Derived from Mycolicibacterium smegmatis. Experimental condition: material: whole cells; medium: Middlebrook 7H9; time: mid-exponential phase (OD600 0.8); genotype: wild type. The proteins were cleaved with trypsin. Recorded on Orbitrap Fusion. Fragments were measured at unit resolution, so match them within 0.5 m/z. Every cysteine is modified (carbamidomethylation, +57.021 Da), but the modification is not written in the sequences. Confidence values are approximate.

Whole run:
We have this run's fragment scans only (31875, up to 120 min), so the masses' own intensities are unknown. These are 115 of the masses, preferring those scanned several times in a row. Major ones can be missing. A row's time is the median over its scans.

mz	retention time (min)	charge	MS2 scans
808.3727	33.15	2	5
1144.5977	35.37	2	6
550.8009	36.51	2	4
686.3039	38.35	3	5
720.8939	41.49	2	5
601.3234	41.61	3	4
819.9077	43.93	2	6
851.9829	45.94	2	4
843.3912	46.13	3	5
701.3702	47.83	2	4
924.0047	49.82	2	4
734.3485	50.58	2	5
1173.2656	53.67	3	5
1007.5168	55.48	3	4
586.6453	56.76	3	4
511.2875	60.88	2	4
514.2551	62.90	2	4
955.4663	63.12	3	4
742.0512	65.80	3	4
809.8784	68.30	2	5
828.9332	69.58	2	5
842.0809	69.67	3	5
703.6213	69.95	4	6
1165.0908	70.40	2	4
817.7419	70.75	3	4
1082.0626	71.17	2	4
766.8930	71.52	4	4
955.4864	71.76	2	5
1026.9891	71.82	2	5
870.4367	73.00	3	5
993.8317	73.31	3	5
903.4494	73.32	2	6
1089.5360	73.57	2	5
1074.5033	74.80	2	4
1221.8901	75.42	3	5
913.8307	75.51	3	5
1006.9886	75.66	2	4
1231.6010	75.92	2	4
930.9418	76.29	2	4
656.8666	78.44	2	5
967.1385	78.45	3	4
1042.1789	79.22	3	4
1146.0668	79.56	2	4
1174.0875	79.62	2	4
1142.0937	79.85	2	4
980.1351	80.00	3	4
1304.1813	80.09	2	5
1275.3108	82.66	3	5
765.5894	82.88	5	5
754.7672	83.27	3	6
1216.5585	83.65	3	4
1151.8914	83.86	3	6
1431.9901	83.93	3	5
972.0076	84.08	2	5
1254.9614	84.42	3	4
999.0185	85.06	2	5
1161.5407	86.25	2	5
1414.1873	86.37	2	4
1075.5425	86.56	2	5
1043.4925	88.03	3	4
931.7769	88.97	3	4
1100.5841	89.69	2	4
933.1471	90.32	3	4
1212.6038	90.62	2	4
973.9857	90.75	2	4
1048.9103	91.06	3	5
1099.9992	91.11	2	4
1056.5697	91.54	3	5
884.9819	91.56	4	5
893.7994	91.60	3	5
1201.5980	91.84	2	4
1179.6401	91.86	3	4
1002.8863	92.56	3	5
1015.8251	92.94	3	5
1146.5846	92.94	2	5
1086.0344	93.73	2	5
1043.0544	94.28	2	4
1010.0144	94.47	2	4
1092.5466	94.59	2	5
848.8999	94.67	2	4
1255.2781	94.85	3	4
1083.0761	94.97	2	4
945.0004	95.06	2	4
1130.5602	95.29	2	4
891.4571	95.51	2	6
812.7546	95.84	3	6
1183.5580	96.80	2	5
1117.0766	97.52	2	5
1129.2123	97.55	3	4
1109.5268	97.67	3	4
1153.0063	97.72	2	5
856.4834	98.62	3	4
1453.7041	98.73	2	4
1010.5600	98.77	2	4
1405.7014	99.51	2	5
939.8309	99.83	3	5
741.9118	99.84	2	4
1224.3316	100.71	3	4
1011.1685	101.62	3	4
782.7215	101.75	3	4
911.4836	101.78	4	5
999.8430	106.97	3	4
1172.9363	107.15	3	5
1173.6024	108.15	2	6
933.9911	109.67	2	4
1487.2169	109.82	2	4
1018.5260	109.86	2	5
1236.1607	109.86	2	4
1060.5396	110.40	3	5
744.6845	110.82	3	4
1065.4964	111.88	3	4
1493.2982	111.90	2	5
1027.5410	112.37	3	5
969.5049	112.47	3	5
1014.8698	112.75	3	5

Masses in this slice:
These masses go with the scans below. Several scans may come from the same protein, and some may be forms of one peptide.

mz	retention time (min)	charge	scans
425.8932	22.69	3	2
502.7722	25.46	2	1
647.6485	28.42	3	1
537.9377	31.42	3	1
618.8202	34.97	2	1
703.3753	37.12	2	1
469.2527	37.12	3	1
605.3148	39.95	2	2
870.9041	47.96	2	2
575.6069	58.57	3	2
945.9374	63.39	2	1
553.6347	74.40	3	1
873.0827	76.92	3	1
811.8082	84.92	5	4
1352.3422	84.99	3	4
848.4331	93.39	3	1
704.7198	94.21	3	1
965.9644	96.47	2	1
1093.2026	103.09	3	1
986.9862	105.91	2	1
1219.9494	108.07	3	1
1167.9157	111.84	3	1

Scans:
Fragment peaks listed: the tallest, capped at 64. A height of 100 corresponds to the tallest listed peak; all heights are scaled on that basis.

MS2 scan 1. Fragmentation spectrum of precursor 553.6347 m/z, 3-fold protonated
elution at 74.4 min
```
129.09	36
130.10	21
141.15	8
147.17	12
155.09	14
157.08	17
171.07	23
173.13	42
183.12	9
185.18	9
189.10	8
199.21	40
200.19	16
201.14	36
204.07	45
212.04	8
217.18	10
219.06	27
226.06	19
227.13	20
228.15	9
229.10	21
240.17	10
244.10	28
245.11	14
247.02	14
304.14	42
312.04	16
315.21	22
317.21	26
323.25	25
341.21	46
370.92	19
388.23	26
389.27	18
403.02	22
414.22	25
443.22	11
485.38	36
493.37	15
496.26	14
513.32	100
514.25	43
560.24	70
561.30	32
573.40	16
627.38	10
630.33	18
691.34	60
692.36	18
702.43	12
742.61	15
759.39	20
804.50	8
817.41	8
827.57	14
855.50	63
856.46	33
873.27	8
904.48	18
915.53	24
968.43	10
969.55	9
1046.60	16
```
Fragment annotation:
129.09	a1 or y1-H2O
147.17	y1
204.07	y2
317.21	y3
388.23	y4
403.02	y8 2+
414.22	b4
496.26	b5-NH3
513.32	b5
514.25	b5 iso1
560.24	y6
561.30	y6 iso1
627.38	b12-H2O 2+
691.34	y7
692.36	y7 iso1
804.50	y8
855.50	b8
856.46	b8 iso1
968.43	b9
Putative IDs: {"RAVSVVENLMGDALGK": "99%"}

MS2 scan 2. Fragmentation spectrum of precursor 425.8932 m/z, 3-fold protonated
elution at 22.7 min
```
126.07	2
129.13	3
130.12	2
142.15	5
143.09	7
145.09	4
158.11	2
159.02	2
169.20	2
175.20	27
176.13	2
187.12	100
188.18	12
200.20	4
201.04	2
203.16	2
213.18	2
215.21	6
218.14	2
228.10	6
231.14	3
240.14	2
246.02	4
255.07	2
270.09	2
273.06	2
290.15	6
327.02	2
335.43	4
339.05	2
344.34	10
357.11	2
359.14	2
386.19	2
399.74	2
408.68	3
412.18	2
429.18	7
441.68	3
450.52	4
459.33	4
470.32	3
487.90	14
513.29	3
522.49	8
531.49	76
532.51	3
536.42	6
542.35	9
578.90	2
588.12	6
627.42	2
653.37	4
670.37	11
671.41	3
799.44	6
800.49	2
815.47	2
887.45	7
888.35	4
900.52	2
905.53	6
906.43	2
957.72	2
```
Fragment annotation:
175.20	y1
187.12	a2
215.21	b2
290.15	y2
344.34	y5 2+
459.33	y7 2+
487.90	y8 2+
522.49	y9-H2O 2+
531.49	y9 2+
542.35	y4-NH3 or b10-H2O 2+
670.37	y5-NH3
671.41	y5-NH3 iso1
Putative IDs: {"TLSGTEQIRDR": "99%"}

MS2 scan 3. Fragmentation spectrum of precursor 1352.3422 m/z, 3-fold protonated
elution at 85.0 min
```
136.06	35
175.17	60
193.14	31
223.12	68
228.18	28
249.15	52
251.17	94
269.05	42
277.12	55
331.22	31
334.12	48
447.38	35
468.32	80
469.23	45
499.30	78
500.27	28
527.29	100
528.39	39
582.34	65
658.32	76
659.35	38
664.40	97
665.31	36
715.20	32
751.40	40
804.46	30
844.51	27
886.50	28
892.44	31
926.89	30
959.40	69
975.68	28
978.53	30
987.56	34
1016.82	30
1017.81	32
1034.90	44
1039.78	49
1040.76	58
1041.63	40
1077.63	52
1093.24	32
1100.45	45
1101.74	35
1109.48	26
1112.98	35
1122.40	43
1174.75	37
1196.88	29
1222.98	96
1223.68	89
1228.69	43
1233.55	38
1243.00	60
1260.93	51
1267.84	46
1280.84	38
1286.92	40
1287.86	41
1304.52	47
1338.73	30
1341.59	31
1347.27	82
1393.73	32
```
Fragment annotation:
136.06	Y immonium
249.15	a2
277.12	b2
331.22	y3
468.32	y4
527.29	b4
528.39	b4 iso1
658.32	b5
659.35	b5 iso1
664.40	y6
665.31	y6 iso1
886.50	b23-NH3 3+ or b23-H2O 3+
987.56	b9
1100.45	b10
1196.88	b32 3+
1222.98	y21 2+ or y33 3+
Putative IDs: {"YLLHMGQSGIGLPDESYFRDEQHAEILAGYPVHIAK": "90%"}

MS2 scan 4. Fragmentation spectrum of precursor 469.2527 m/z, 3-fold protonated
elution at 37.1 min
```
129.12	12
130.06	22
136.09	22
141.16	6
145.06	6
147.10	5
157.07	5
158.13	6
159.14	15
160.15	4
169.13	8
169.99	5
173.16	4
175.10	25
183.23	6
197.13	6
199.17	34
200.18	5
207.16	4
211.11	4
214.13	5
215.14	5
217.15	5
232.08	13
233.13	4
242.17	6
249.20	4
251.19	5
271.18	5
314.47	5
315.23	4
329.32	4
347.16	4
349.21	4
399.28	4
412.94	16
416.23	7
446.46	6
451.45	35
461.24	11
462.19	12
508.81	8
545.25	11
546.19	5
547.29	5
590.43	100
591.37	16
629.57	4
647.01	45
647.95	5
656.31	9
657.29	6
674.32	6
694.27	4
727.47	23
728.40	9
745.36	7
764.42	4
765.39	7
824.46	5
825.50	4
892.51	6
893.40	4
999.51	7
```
Fragment annotation:
136.09	Y immonium
157.07	y1-H2O
175.10	y1
199.17	a2
271.18	y2-NH3
416.23	y3
451.45	y7 2+
508.81	y8 2+
545.25	y4
546.19	y4 iso1
590.43	y9 2+
647.01	y10 2+
656.31	y5-H2O
674.32	y5
745.36	y6
Putative IDs: {"LLYDRAEEQIR": "99%"}

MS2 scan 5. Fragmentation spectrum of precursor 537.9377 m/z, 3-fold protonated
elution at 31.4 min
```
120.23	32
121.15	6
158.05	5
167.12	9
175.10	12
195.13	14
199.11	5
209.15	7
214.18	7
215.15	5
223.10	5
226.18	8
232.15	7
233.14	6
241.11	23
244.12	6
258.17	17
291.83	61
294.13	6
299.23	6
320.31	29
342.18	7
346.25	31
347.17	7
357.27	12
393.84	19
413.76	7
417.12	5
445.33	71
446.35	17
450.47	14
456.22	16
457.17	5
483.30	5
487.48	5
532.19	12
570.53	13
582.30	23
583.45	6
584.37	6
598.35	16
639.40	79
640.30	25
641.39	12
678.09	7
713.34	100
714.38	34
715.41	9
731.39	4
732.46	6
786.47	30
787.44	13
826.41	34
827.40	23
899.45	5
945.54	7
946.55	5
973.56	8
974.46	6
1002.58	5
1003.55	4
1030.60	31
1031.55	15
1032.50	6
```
Fragment annotation:
120.23	F immonium
175.10	y1
214.18	y2-H2O
232.15	y2
241.11	b2-NH3
258.17	b2
291.83	y5 2+
320.31	y6 2+
346.25	y3
357.27	b6 2+
393.84	y7 2+
413.76	b7 2+
445.33	y4
446.35	y4 iso1
450.47	y8 2+
483.30	b4
487.48	b8 2+
532.19	precursor-H2O 3+
582.30	y5
583.45	y5 iso1
598.35	b5
639.40	y6
640.30	y6 iso1
678.09	y12 2+
713.34	b6
714.38	b6 iso1
786.47	y7
787.44	y7 iso1
826.41	b7
827.40	b7 iso1
899.45	y8
973.56	b8
974.46	b8 iso1
1030.60	b9
1031.55	b9 iso1
Putative IDs: {"TRPQDDLFGHVNGR": "99%"}

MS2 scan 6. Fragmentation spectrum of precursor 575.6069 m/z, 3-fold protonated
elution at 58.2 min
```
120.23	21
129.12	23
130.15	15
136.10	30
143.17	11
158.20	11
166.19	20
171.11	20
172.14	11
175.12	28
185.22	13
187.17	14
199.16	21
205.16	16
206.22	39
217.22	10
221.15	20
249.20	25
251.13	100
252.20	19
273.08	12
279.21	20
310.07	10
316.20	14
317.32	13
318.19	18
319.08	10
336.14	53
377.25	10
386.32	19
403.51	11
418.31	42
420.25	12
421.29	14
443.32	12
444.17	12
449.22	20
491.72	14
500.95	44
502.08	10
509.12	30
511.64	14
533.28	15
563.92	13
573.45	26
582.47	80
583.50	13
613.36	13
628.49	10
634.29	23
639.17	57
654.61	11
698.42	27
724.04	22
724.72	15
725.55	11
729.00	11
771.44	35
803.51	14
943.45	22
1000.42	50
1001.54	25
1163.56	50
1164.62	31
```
Fragment annotation:
120.23	F immonium
136.10	Y immonium
175.12	y1
251.13	a2
279.21	b2
336.14	b3
386.32	y7 2+
418.31	y4
420.25	b8 2+
444.17	y8 2+
449.22	b4
500.95	y10 2+
533.28	y5
573.45	y11-H2O 2+
582.47	y11 2+
634.29	y6
639.17	y12 2+
654.61	b12 2+
724.04	y14 2+
771.44	y7
943.45	y9
1000.42	y10
1001.54	y10 iso1
1163.56	y11
1164.62	y11 iso1
Putative IDs: {"MFGLIYGGDHTDTAAR": "99%"}

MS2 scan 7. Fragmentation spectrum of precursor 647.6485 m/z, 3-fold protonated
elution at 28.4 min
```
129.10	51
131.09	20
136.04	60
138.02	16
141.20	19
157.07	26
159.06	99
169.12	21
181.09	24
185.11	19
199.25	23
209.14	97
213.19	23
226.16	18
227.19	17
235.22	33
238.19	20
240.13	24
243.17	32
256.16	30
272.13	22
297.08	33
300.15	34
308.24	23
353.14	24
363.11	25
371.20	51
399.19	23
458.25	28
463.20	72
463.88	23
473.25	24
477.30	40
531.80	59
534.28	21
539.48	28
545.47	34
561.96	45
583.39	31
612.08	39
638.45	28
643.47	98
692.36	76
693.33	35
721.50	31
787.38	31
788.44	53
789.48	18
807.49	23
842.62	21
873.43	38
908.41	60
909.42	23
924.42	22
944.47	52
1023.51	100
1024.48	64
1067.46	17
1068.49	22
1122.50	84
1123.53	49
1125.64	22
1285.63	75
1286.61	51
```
Fragment annotation:
131.09	a2
136.04	Y immonium
157.07	y1-H2O
159.06	b2
240.13	b3-H2O
363.11	y3
477.30	y4
561.96	y10 2+
643.47	y11 2+
692.36	y6
693.33	y6 iso1
721.50	y13 2+
807.49	y7
842.62	y17 2+
908.41	y8
909.42	y8 iso1
1023.51	y9
1024.48	y9 iso1
1122.50	y10
1123.53	y10 iso1
1285.63	y11
1286.61	y11 iso1
Putative IDs: {"TGVGGGAGVYVDTDSKNSTR": "99%"}

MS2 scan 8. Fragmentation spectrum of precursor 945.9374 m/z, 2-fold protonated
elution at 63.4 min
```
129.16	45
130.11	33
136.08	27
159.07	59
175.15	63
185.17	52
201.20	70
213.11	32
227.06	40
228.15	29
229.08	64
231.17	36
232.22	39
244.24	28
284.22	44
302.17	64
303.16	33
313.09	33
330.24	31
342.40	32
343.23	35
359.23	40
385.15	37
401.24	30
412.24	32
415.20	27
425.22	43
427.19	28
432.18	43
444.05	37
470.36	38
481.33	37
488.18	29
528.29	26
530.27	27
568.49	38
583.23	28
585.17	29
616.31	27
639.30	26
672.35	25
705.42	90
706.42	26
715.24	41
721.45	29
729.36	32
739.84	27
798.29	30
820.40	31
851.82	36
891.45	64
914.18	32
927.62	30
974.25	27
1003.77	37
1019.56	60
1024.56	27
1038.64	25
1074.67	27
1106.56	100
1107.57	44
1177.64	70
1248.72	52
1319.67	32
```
Fragment annotation:
175.15	y1
201.20	a2
229.08	b2
342.40	b3
415.20	y3-NH3 or a4
425.22	b4-H2O
432.18	y3
530.27	y4-NH3
705.42	y6
706.42	y6 iso1
820.40	y7
891.45	y8
1019.56	y10
1106.56	y11
1107.57	y11 iso1
1177.64	y12
1248.72	y13
1319.67	y14
Putative IDs: {"DLITEAAASGAADGTDEQR": "99%"}

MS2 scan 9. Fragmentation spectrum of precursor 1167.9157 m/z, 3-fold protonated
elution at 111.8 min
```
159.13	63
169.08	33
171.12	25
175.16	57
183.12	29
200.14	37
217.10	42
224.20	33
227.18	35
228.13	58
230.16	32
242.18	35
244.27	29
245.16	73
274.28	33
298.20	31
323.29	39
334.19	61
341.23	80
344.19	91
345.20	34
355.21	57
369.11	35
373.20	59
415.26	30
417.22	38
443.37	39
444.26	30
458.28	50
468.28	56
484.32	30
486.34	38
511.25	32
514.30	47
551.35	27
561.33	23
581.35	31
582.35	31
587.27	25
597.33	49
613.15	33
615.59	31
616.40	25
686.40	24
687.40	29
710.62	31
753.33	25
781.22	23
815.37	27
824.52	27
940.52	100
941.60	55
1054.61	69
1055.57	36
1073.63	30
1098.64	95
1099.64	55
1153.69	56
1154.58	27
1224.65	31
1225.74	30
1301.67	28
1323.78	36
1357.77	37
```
Fragment annotation:
159.13	W immonium
175.16	y1
274.28	y2
334.19	b3
373.20	y3
486.34	y4
587.27	a6
686.40	y6
753.33	b14 2+
815.37	b8
1098.64	y10
1099.64	y10 iso1
1357.77	y13
Putative IDs: {"FADLPAEAPGFDWSGWVQGLGTTPDTVAELVVR": "90%"}

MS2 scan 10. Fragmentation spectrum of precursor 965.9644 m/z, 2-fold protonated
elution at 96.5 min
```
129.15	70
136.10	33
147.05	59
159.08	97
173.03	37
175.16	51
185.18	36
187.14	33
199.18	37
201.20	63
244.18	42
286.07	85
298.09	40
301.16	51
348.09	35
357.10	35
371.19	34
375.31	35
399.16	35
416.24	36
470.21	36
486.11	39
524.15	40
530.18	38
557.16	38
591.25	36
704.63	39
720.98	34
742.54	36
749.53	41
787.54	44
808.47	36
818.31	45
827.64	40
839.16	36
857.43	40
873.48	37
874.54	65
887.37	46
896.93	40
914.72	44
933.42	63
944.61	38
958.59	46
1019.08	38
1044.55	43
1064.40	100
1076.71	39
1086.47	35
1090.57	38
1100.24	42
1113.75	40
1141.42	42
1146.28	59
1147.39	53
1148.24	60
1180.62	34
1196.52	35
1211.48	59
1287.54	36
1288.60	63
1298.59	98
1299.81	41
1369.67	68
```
Fragment annotation:
136.10	Y immonium
175.16	y1
286.07	b3
399.16	b4
818.31	y7
933.42	y8
1064.40	y9
1196.52	b11-H2O
1211.48	y10
1298.59	y11
1369.67	y12
Putative IDs: {"IGDLYASFMDTQTIAER": "99%"}

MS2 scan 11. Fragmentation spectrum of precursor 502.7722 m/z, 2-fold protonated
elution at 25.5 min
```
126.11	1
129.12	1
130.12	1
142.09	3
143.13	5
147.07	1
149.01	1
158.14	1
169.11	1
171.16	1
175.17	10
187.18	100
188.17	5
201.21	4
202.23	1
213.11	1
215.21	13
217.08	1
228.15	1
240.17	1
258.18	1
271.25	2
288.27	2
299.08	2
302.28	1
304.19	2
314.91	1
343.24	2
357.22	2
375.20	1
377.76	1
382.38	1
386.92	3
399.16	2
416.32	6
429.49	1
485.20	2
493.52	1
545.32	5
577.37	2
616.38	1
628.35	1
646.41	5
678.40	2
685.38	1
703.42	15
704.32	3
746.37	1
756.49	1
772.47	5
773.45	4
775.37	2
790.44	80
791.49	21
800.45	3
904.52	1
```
Fragment annotation:
175.17	y1
187.18	a2
215.21	b2
288.27	y2
343.24	y6-H2O 2+
386.92	y7-H2O 2+
416.32	y3
545.32	y4
646.41	y5
703.42	y6
704.32	y6 iso1
772.47	y7-H2O
790.44	y7
791.49	y7 iso1
Putative IDs: {"TLSGTEQIR": "99%"}

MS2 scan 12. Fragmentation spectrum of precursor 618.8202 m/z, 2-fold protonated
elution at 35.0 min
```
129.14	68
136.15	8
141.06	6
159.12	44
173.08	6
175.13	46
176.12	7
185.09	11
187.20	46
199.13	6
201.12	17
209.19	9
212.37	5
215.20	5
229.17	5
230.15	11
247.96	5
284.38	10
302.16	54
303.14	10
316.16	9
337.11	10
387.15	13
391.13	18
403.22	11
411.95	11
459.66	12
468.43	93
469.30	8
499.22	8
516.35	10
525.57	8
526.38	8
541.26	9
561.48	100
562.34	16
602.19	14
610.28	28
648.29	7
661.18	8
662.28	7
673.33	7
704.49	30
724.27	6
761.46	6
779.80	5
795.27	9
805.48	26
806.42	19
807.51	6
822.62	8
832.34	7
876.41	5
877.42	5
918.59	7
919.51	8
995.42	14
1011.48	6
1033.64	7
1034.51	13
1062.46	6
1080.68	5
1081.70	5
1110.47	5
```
Fragment annotation:
136.15	Y immonium
159.12	a2
175.13	y1
187.20	b2
302.16	b3
387.15	a4
411.95	y6 2+
468.43	y7 2+
516.35	b5
541.26	y4-NH3
561.48	y9 2+
704.49	y5-NH3
805.48	y6-NH3
822.62	y6
918.59	y7-NH3
1033.64	y8-NH3
1062.46	b9
Putative IDs: {"DADLTYNLRR": "99%"}

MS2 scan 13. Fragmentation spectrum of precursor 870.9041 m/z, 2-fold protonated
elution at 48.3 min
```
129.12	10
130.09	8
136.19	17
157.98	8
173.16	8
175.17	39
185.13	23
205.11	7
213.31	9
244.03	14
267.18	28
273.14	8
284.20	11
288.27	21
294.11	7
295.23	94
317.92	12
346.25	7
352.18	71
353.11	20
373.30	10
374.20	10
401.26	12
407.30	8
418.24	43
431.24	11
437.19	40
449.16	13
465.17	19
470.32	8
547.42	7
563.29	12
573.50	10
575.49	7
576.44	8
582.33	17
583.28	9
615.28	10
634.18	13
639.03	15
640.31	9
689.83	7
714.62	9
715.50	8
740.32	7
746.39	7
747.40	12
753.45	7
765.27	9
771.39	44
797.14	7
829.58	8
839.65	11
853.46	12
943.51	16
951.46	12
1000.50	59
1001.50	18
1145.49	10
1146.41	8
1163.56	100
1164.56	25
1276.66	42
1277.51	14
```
Against scan 6, this peptide measures about 15.99 Da heavier. Recurring here: scan 6's y1, y4, y7, y9, y10, y11, y11 2+ and y12 2+. Shifted by that mass: scan 6's b2 to 295.23, b3 to 352.18, b4 to 465.17.
Fragment annotation:
136.19	Y immonium
175.17	y1
267.18	a2
295.23	b2
352.18	b3
353.11	b3 iso1
401.26	y4-NH3
418.24	y4
437.19	a4
465.17	b4
582.33	y11 2+
639.03	y12 2+
753.45	y7-H2O
771.39	y7
943.51	y9
1000.50	y10
1001.50	y10 iso1
1163.56	y11
1164.56	y11 iso1
1276.66	y12
1277.51	y12 iso1
Putative IDs: {"M(ox)FGLIYGGDHTDTAAR": "99%"}

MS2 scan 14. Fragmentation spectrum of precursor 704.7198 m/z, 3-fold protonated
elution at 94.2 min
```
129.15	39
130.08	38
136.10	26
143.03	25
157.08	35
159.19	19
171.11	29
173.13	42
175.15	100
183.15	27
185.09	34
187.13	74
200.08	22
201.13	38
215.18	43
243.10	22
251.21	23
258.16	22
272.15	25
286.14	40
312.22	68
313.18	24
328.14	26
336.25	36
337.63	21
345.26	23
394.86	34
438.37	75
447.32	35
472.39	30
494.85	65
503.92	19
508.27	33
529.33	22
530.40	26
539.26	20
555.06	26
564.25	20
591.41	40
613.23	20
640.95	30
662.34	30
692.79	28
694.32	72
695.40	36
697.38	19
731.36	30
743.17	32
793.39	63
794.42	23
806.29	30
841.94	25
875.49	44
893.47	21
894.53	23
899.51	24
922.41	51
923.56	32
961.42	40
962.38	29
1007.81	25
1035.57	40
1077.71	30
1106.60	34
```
Fragment annotation:
136.10	Y immonium
157.08	y1-H2O
173.13	y3 2+
175.15	y1
328.14	y3-NH3
345.26	y3
447.32	b9 2+
503.92	b10 2+
508.27	y4
530.40	b11-H2O 2+
539.26	b11 2+
591.41	b6
694.32	y6
695.40	y6 iso1
793.39	y7
794.42	y7 iso1
875.49	b9-H2O or b17-H2O 2+
893.47	b9
922.41	y8
923.56	y8 iso1
1035.57	y9
1077.71	b11
1106.60	y10
Putative IDs: {"HGLVALTNSLALEVGEYGIR": "99%"}

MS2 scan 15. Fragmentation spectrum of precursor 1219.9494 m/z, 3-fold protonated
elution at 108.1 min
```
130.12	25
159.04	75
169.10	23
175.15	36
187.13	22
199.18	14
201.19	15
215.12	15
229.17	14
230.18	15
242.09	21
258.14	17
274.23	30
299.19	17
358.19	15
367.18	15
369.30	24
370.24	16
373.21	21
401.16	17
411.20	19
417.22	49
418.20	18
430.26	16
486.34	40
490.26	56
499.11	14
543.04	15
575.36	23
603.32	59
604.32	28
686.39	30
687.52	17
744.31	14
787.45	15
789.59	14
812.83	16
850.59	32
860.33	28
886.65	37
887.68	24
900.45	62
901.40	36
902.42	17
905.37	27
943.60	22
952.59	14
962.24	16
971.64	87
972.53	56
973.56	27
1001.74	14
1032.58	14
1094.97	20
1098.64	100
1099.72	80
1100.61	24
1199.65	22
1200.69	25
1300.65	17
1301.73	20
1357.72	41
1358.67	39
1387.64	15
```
Against scan 9, this peptide measures about 156.10 Da heavier. The peaks in common include that scan's y1, y2, y3, y4, y6, y10 and y13. Moved by the same mass: scan 9's b3 to 490.26 (b4 here).
Fragment annotation:
159.04	W immonium
175.15	y1
187.13	y3 2+
274.23	y2
358.19	b3-NH3
373.21	y3
486.34	y4
490.26	b4
575.36	a5
603.32	b5
604.32	b5 iso1
686.39	y6
687.52	y6 iso1
787.45	b14 2+
886.65	y8
887.68	y8 iso1
900.45	b8
901.40	b8 iso1
943.60	b17-H2O 2+ or a9
952.59	b17 2+
962.24	y18-H2O 2+
1094.97	b20 2+
1098.64	y10
1099.72	y10 iso1
1199.65	y11
1300.65	y12
1357.72	y13
1358.67	y13 iso1
1387.64	b13
Putative IDs: {"RFADLPAEAPGFDWSGWVQGLGTTPDTVAELVVR": "99%"}

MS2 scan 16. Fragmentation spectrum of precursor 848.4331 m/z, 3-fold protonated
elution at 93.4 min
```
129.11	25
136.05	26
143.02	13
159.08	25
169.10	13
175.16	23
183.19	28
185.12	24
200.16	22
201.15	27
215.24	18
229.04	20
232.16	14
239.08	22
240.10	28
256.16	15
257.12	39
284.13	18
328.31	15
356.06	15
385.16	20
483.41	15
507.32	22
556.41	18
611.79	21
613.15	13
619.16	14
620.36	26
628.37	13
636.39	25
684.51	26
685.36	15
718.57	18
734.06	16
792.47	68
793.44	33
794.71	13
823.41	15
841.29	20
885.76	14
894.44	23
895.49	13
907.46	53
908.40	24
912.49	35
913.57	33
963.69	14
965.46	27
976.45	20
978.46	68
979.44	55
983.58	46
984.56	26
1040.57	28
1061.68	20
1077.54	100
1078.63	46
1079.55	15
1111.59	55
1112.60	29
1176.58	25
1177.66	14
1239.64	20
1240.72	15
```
Fragment annotation:
175.16	y1
201.15	a2
229.04	b2
232.16	y2
507.32	y4
556.41	b10 2+
620.36	b11 2+
636.39	y5
684.51	b12 2+
734.06	b13 2+
792.47	y7
793.44	y7 iso1
823.41	b7-H2O
894.44	b8-H2O
907.46	y8
912.49	b8
978.46	y9
983.58	b9
984.56	b9 iso1
1077.54	y10
1078.63	y10 iso1
1111.59	b10
1112.60	b10 iso1
1176.58	y11
1177.66	y11 iso1
1239.64	b11
1240.72	b11 iso1
Putative IDs: {"EVDIRDLAAQQQVVADGVEQFGR": "99%"}

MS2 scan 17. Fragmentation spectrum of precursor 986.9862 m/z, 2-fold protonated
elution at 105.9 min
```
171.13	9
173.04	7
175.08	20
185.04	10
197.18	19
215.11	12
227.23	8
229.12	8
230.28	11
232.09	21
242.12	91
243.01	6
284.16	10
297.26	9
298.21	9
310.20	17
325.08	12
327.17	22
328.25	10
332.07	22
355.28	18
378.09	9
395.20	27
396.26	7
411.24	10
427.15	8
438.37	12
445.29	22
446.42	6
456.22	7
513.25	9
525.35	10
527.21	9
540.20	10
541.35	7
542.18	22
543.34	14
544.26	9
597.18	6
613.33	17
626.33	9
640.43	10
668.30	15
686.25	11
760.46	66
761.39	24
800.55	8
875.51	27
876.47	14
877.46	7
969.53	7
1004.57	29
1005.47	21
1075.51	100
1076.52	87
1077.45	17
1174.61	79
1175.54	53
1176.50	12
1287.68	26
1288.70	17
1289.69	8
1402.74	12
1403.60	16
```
Fragment annotation:
175.08	y1
215.11	y2-NH3
232.09	y2
242.12	b3
327.17	a4
355.28	b4
395.20	y3
396.26	y3 iso1
438.37	b5-H2O
456.22	b5
525.35	y4-NH3
542.18	y4
613.33	y5
668.30	b7-H2O
686.25	b7
760.46	y6
761.39	y6 iso1
875.51	y7
876.47	y7 iso1
969.53	b10
1004.57	y8
1005.47	y8 iso1
1075.51	y9
1174.61	y10
1175.54	y10 iso1
1287.68	y11
1288.70	y11 iso1
1402.74	y12
Putative IDs: {"AGLLTDDLVAEDFAFYGR": "99%"}

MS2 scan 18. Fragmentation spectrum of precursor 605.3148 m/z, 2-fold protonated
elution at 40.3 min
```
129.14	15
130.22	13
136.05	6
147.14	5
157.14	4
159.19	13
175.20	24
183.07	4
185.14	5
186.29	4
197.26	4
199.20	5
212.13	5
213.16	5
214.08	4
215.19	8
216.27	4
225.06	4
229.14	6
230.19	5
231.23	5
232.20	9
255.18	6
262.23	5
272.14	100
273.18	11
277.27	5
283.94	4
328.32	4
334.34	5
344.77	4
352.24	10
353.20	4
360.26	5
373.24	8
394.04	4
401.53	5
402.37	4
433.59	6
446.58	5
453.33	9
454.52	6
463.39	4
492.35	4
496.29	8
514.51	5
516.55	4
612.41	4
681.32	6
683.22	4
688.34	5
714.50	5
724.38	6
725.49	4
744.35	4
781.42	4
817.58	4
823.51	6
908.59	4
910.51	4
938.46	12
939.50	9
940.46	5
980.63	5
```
Fragment annotation:
157.14	y1-H2O
175.20	y1
255.18	y2-NH3
272.14	y2
373.24	b4
823.51	b8
910.51	a9
938.46	b9
Putative IDs: {"SGIDLTHVDPR": "99%"}

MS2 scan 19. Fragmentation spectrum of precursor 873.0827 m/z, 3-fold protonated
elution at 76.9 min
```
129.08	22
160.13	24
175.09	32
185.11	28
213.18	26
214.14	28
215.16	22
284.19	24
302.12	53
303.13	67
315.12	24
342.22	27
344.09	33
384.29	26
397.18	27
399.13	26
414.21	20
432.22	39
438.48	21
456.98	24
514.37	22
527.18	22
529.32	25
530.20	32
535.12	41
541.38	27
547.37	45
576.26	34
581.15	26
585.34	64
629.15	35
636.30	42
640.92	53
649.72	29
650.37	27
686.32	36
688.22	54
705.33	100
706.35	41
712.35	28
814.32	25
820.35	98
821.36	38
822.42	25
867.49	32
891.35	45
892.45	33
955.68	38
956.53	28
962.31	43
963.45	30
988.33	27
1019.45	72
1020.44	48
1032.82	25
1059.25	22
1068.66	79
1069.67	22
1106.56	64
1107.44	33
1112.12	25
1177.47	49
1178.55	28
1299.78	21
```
Relative to scan 8, this peptide measures about 726.37 Da heavier. The peaks in common include scan 8's y1, y3, y6, y7, y8, y10, y11 and y12. Moved by the same mass: scan 8's b2 to 955.68 (b8 here), b3 to 1068.66 (b9 here).
Fragment annotation:
175.09	y1
302.12	a3
303.13	y2
414.21	y3-H2O
432.22	y3
529.32	y4-H2O
535.12	b9 2+
547.37	y4
585.34	b10 2+
649.72	b11 2+
705.33	y6
706.35	y6 iso1
712.35	b13-NH3 2+ or b13-H2O 2+
814.32	a7
820.35	y7
821.36	y7 iso1
867.49	precursor-H2O 3+
891.35	y8
892.45	y8 iso1
955.68	b8
956.53	b8 iso1
962.31	y9
963.45	y9 iso1
1019.45	y10
1020.44	y10 iso1
1068.66	b9
1069.67	b9 iso1
1106.56	y11
1107.44	y11 iso1
1177.47	y12
1178.55	y12 iso1
Putative IDs: {"AEEQIRDLITEAAASGAADGTDEQR": "99%"}

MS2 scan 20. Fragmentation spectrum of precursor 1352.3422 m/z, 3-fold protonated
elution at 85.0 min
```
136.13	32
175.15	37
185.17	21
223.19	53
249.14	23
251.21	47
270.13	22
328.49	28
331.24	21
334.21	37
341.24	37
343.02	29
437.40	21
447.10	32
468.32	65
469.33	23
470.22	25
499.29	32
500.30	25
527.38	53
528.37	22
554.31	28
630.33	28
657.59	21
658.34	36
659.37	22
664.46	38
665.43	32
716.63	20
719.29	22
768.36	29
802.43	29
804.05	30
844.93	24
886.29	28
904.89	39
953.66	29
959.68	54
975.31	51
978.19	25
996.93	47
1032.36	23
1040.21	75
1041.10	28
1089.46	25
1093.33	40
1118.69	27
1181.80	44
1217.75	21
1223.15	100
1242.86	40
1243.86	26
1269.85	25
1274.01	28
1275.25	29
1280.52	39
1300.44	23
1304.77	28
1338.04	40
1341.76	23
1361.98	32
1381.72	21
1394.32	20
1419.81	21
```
The same precursor as scan 3 and at about the same time. Recurring here: that scan's b4, b5, y3, y4 and y6.
Fragment annotation:
136.13	Y immonium
249.14	a2
331.24	y3
468.32	y4
469.33	y4 iso1
527.38	b4
528.37	b4 iso1
630.33	a5
658.34	b5
664.46	y6
804.05	b21 3+
1181.80	y11
1338.04	b23 2+
1381.72	y13
Putative IDs: {"YLLHMGQSGIGLPDESYFRDEQHAEILAGYPVHIAK": "60%", "another sequence or form": "40%"}

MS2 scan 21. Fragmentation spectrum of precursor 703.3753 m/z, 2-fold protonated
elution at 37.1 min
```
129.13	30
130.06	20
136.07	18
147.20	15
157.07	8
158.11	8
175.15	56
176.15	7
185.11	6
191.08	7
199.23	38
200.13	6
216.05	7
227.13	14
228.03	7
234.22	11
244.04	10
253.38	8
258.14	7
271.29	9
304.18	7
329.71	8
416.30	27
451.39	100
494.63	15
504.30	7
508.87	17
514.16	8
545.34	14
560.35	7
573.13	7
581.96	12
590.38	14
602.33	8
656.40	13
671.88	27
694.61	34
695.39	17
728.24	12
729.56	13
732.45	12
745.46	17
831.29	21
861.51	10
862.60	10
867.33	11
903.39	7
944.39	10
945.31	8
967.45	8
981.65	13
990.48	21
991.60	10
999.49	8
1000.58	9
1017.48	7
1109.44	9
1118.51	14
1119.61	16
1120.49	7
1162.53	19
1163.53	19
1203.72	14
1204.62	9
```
The same neutral mass as scan 4, in a different charge state and at about the same time. Recurring here: scan 4's y1, y3, y4, y6, y7 2+, y8 2+ and y9 2+.
Fragment annotation:
136.07	Y immonium
157.07	y1-H2O
175.15	y1
199.23	a2
227.13	b2
271.29	y2-NH3
416.30	y3
451.39	y7 2+
508.87	y8 2+
545.34	y4
590.38	y9 2+
656.40	y5-H2O
694.61	precursor-H2O 2+
732.45	b6
745.46	y6
861.51	b7
990.48	b8
991.60	b8 iso1
999.49	y8-NH3
1118.51	b9
1162.53	y9-NH3
Putative IDs: {"LLYDRAEEQIR": "99%"}

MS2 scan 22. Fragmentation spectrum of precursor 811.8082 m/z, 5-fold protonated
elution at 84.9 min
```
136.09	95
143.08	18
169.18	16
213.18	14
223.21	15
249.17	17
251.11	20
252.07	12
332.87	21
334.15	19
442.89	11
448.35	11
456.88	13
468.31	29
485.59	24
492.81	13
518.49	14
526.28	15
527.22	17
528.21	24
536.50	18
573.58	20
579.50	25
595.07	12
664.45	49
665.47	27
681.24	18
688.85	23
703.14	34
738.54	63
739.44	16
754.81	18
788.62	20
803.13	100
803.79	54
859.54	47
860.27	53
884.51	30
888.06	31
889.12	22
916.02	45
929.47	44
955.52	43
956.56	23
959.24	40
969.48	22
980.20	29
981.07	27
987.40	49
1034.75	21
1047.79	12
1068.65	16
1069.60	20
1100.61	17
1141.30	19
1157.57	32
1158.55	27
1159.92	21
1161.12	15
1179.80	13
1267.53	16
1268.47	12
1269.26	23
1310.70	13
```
The same neutral mass as scan 3, at another charge and at about the same time. The peaks in common include scan 3's b4, b9, b10, y4 and y6.
Fragment annotation:
136.09	Y immonium
249.17	a2
332.87	y6 2+
442.89	y8 2+
468.31	y4
527.22	b4
579.50	b11 2+
664.45	y6
665.47	y6 iso1
803.79	b21 3+
884.51	y8
916.02	b24 3+
929.47	y24 3+
955.52	y9
956.56	y9 iso1
969.48	b9-H2O
987.40	b9
1068.65	y10
1100.61	b10
1157.57	b11
1158.55	b11 iso1
1269.26	b22 2+
1310.70	y12
Putative IDs: {"YLLHMGQSGIGLPDESYFRDEQHAEILAGYPVHIAK": "90%"}

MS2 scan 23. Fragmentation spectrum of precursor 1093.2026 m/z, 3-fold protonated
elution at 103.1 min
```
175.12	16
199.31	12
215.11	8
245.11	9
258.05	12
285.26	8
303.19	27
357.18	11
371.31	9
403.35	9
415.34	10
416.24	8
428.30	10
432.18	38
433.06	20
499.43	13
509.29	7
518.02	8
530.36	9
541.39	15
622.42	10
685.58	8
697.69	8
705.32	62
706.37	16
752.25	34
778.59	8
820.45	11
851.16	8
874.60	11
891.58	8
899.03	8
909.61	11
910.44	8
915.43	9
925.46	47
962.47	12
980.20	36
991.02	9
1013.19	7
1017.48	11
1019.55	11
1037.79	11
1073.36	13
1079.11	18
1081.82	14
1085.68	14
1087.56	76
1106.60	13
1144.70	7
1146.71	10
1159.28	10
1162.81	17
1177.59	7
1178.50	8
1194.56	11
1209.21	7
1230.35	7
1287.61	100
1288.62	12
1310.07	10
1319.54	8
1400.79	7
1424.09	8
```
Compared with scan 19, the neutral mass is about 660.36 Da heavier. Recurring here: scan 19's y3, y6, y7, y8, y9, y10, y11 and y12. Moved by the same mass, divided by the ion's charge: scan 19's b10 2+ to 915.43 (b15 2+ here), b11 2+ to 980.20 (b16 2+ here).
Fragment annotation:
175.12	y1
285.26	y2-H2O
303.19	y2
432.18	y3
705.32	y6
706.37	y6 iso1
752.25	b12 2+
820.45	y7
891.58	y8
915.43	b15 2+
925.46	y26 3+
962.47	y9
980.20	b16 2+
1019.55	y10
1087.56	precursor-H2O 3+
1106.60	y11
1144.70	y22 2+
1177.59	y12
1194.56	b22 2+
1209.21	y23 2+
1287.61	b24 2+
1319.54	y14
1424.09	b27 2+
Putative IDs: {"LLYDRAEEQIRDLITEAAASGAADGTDEQR": "99%"}

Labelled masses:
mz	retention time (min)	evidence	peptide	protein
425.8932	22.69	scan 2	TLSGTEQIRDR	PgPepO oligopeptidase Metallo peptidase MEROPS family M13 (I7FCS2)
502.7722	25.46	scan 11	TLSGTEQIR	PgPepO oligopeptidase Metallo peptidase MEROPS family M13 (I7FCS2)
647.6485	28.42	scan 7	TGVGGGAGVYVDTDSKNSTR	PgPepO oligopeptidase Metallo peptidase MEROPS family M13 (I7FCS2)
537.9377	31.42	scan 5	TRPQDDLFGHVNGR	PgPepO oligopeptidase Metallo peptidase MEROPS family M13 (I7FCS2)
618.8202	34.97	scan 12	DADLTYNLRR	PgPepO oligopeptidase Metallo peptidase MEROPS family M13 (I7FCS2)
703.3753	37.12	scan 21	LLYDRAEEQIR	PgPepO oligopeptidase Metallo peptidase MEROPS family M13 (I7FCS2)
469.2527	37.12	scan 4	LLYDRAEEQIR	PgPepO oligopeptidase Metallo peptidase MEROPS family M13 (I7FCS2)
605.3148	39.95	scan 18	SGIDLTHVDPR	PgPepO oligopeptidase Metallo peptidase MEROPS family M13 (I7FCS2)
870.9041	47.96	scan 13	M(ox)FGLIYGGDHTDTAAR	PgPepO oligopeptidase Metallo peptidase MEROPS family M13 (I7FCS2)
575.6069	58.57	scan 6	MFGLIYGGDHTDTAAR	PgPepO oligopeptidase Metallo peptidase MEROPS family M13 (I7FCS2)
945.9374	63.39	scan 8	DLITEAAASGAADGTDEQR	PgPepO oligopeptidase Metallo peptidase MEROPS family M13 (I7FCS2)
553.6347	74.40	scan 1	RAVSVVENLMGDALGK	PgPepO oligopeptidase Metallo peptidase MEROPS family M13 (I7FCS2)
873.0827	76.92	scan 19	AEEQIRDLITEAAASGAADGTDEQR	PgPepO oligopeptidase Metallo peptidase MEROPS family M13 (I7FCS2)
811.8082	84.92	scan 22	YLLHMGQSGIGLPDESYFRDEQHAEILAGYPVHIAK	PgPepO oligopeptidase Metallo peptidase MEROPS family M13 (I7FCS2)
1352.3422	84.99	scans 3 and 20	YLLHMGQSGIGLPDESYFRDEQHAEILAGYPVHIAK	PgPepO oligopeptidase Metallo peptidase MEROPS family M13 (I7FCS2)
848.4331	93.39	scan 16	EVDIRDLAAQQQVVADGVEQFGR	Short-chain dehydrogenase/reductase (I7FG49)
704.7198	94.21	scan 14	HGLVALTNSLALEVGEYGIR	Short-chain dehydrogenase/reductase (I7FG49)
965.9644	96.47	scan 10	IGDLYASFMDTQTIAER	PgPepO oligopeptidase Metallo peptidase MEROPS family M13 (I7FCS2)
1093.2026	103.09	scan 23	LLYDRAEEQIRDLITEAAASGAADGTDEQR	PgPepO oligopeptidase Metallo peptidase MEROPS family M13 (I7FCS2)
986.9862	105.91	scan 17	AGLLTDDLVAEDFAFYGR	PgPepO oligopeptidase Metallo peptidase MEROPS family M13 (I7FCS2)
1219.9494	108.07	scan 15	RFADLPAEAPGFDWSGWVQGLGTTPDTVAELVVR	PgPepO oligopeptidase Metallo peptidase MEROPS family M13 (I7FCS2)
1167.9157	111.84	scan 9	FADLPAEAPGFDWSGWVQGLGTTPDTVAELVVR	PgPepO oligopeptidase Metallo peptidase MEROPS family M13 (I7FCS2)

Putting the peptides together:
- Scans 1, 2, 3, 4, 5, 6, 7, 8, 9, 10, 11, 12, 13, 15, 17, 18, 19, 21, 22 and 23: 17 peptides of PgPepO oligopeptidase Metallo peptidase MEROPS family M13 (MSMEI_0227, I7FCS2). These scans cover residues 16-40, 59-105, 136-207, 227-269, 302-330 and 333-348 of its 666 residues. Scan 20 may belong here too.
- Scans 14 and 16: 2 peptides of Short-chain dehydrogenase/reductase (MSMEI_1375, I7FG49). These scans cover residues 78-100 and 178-197 of its 283 residues.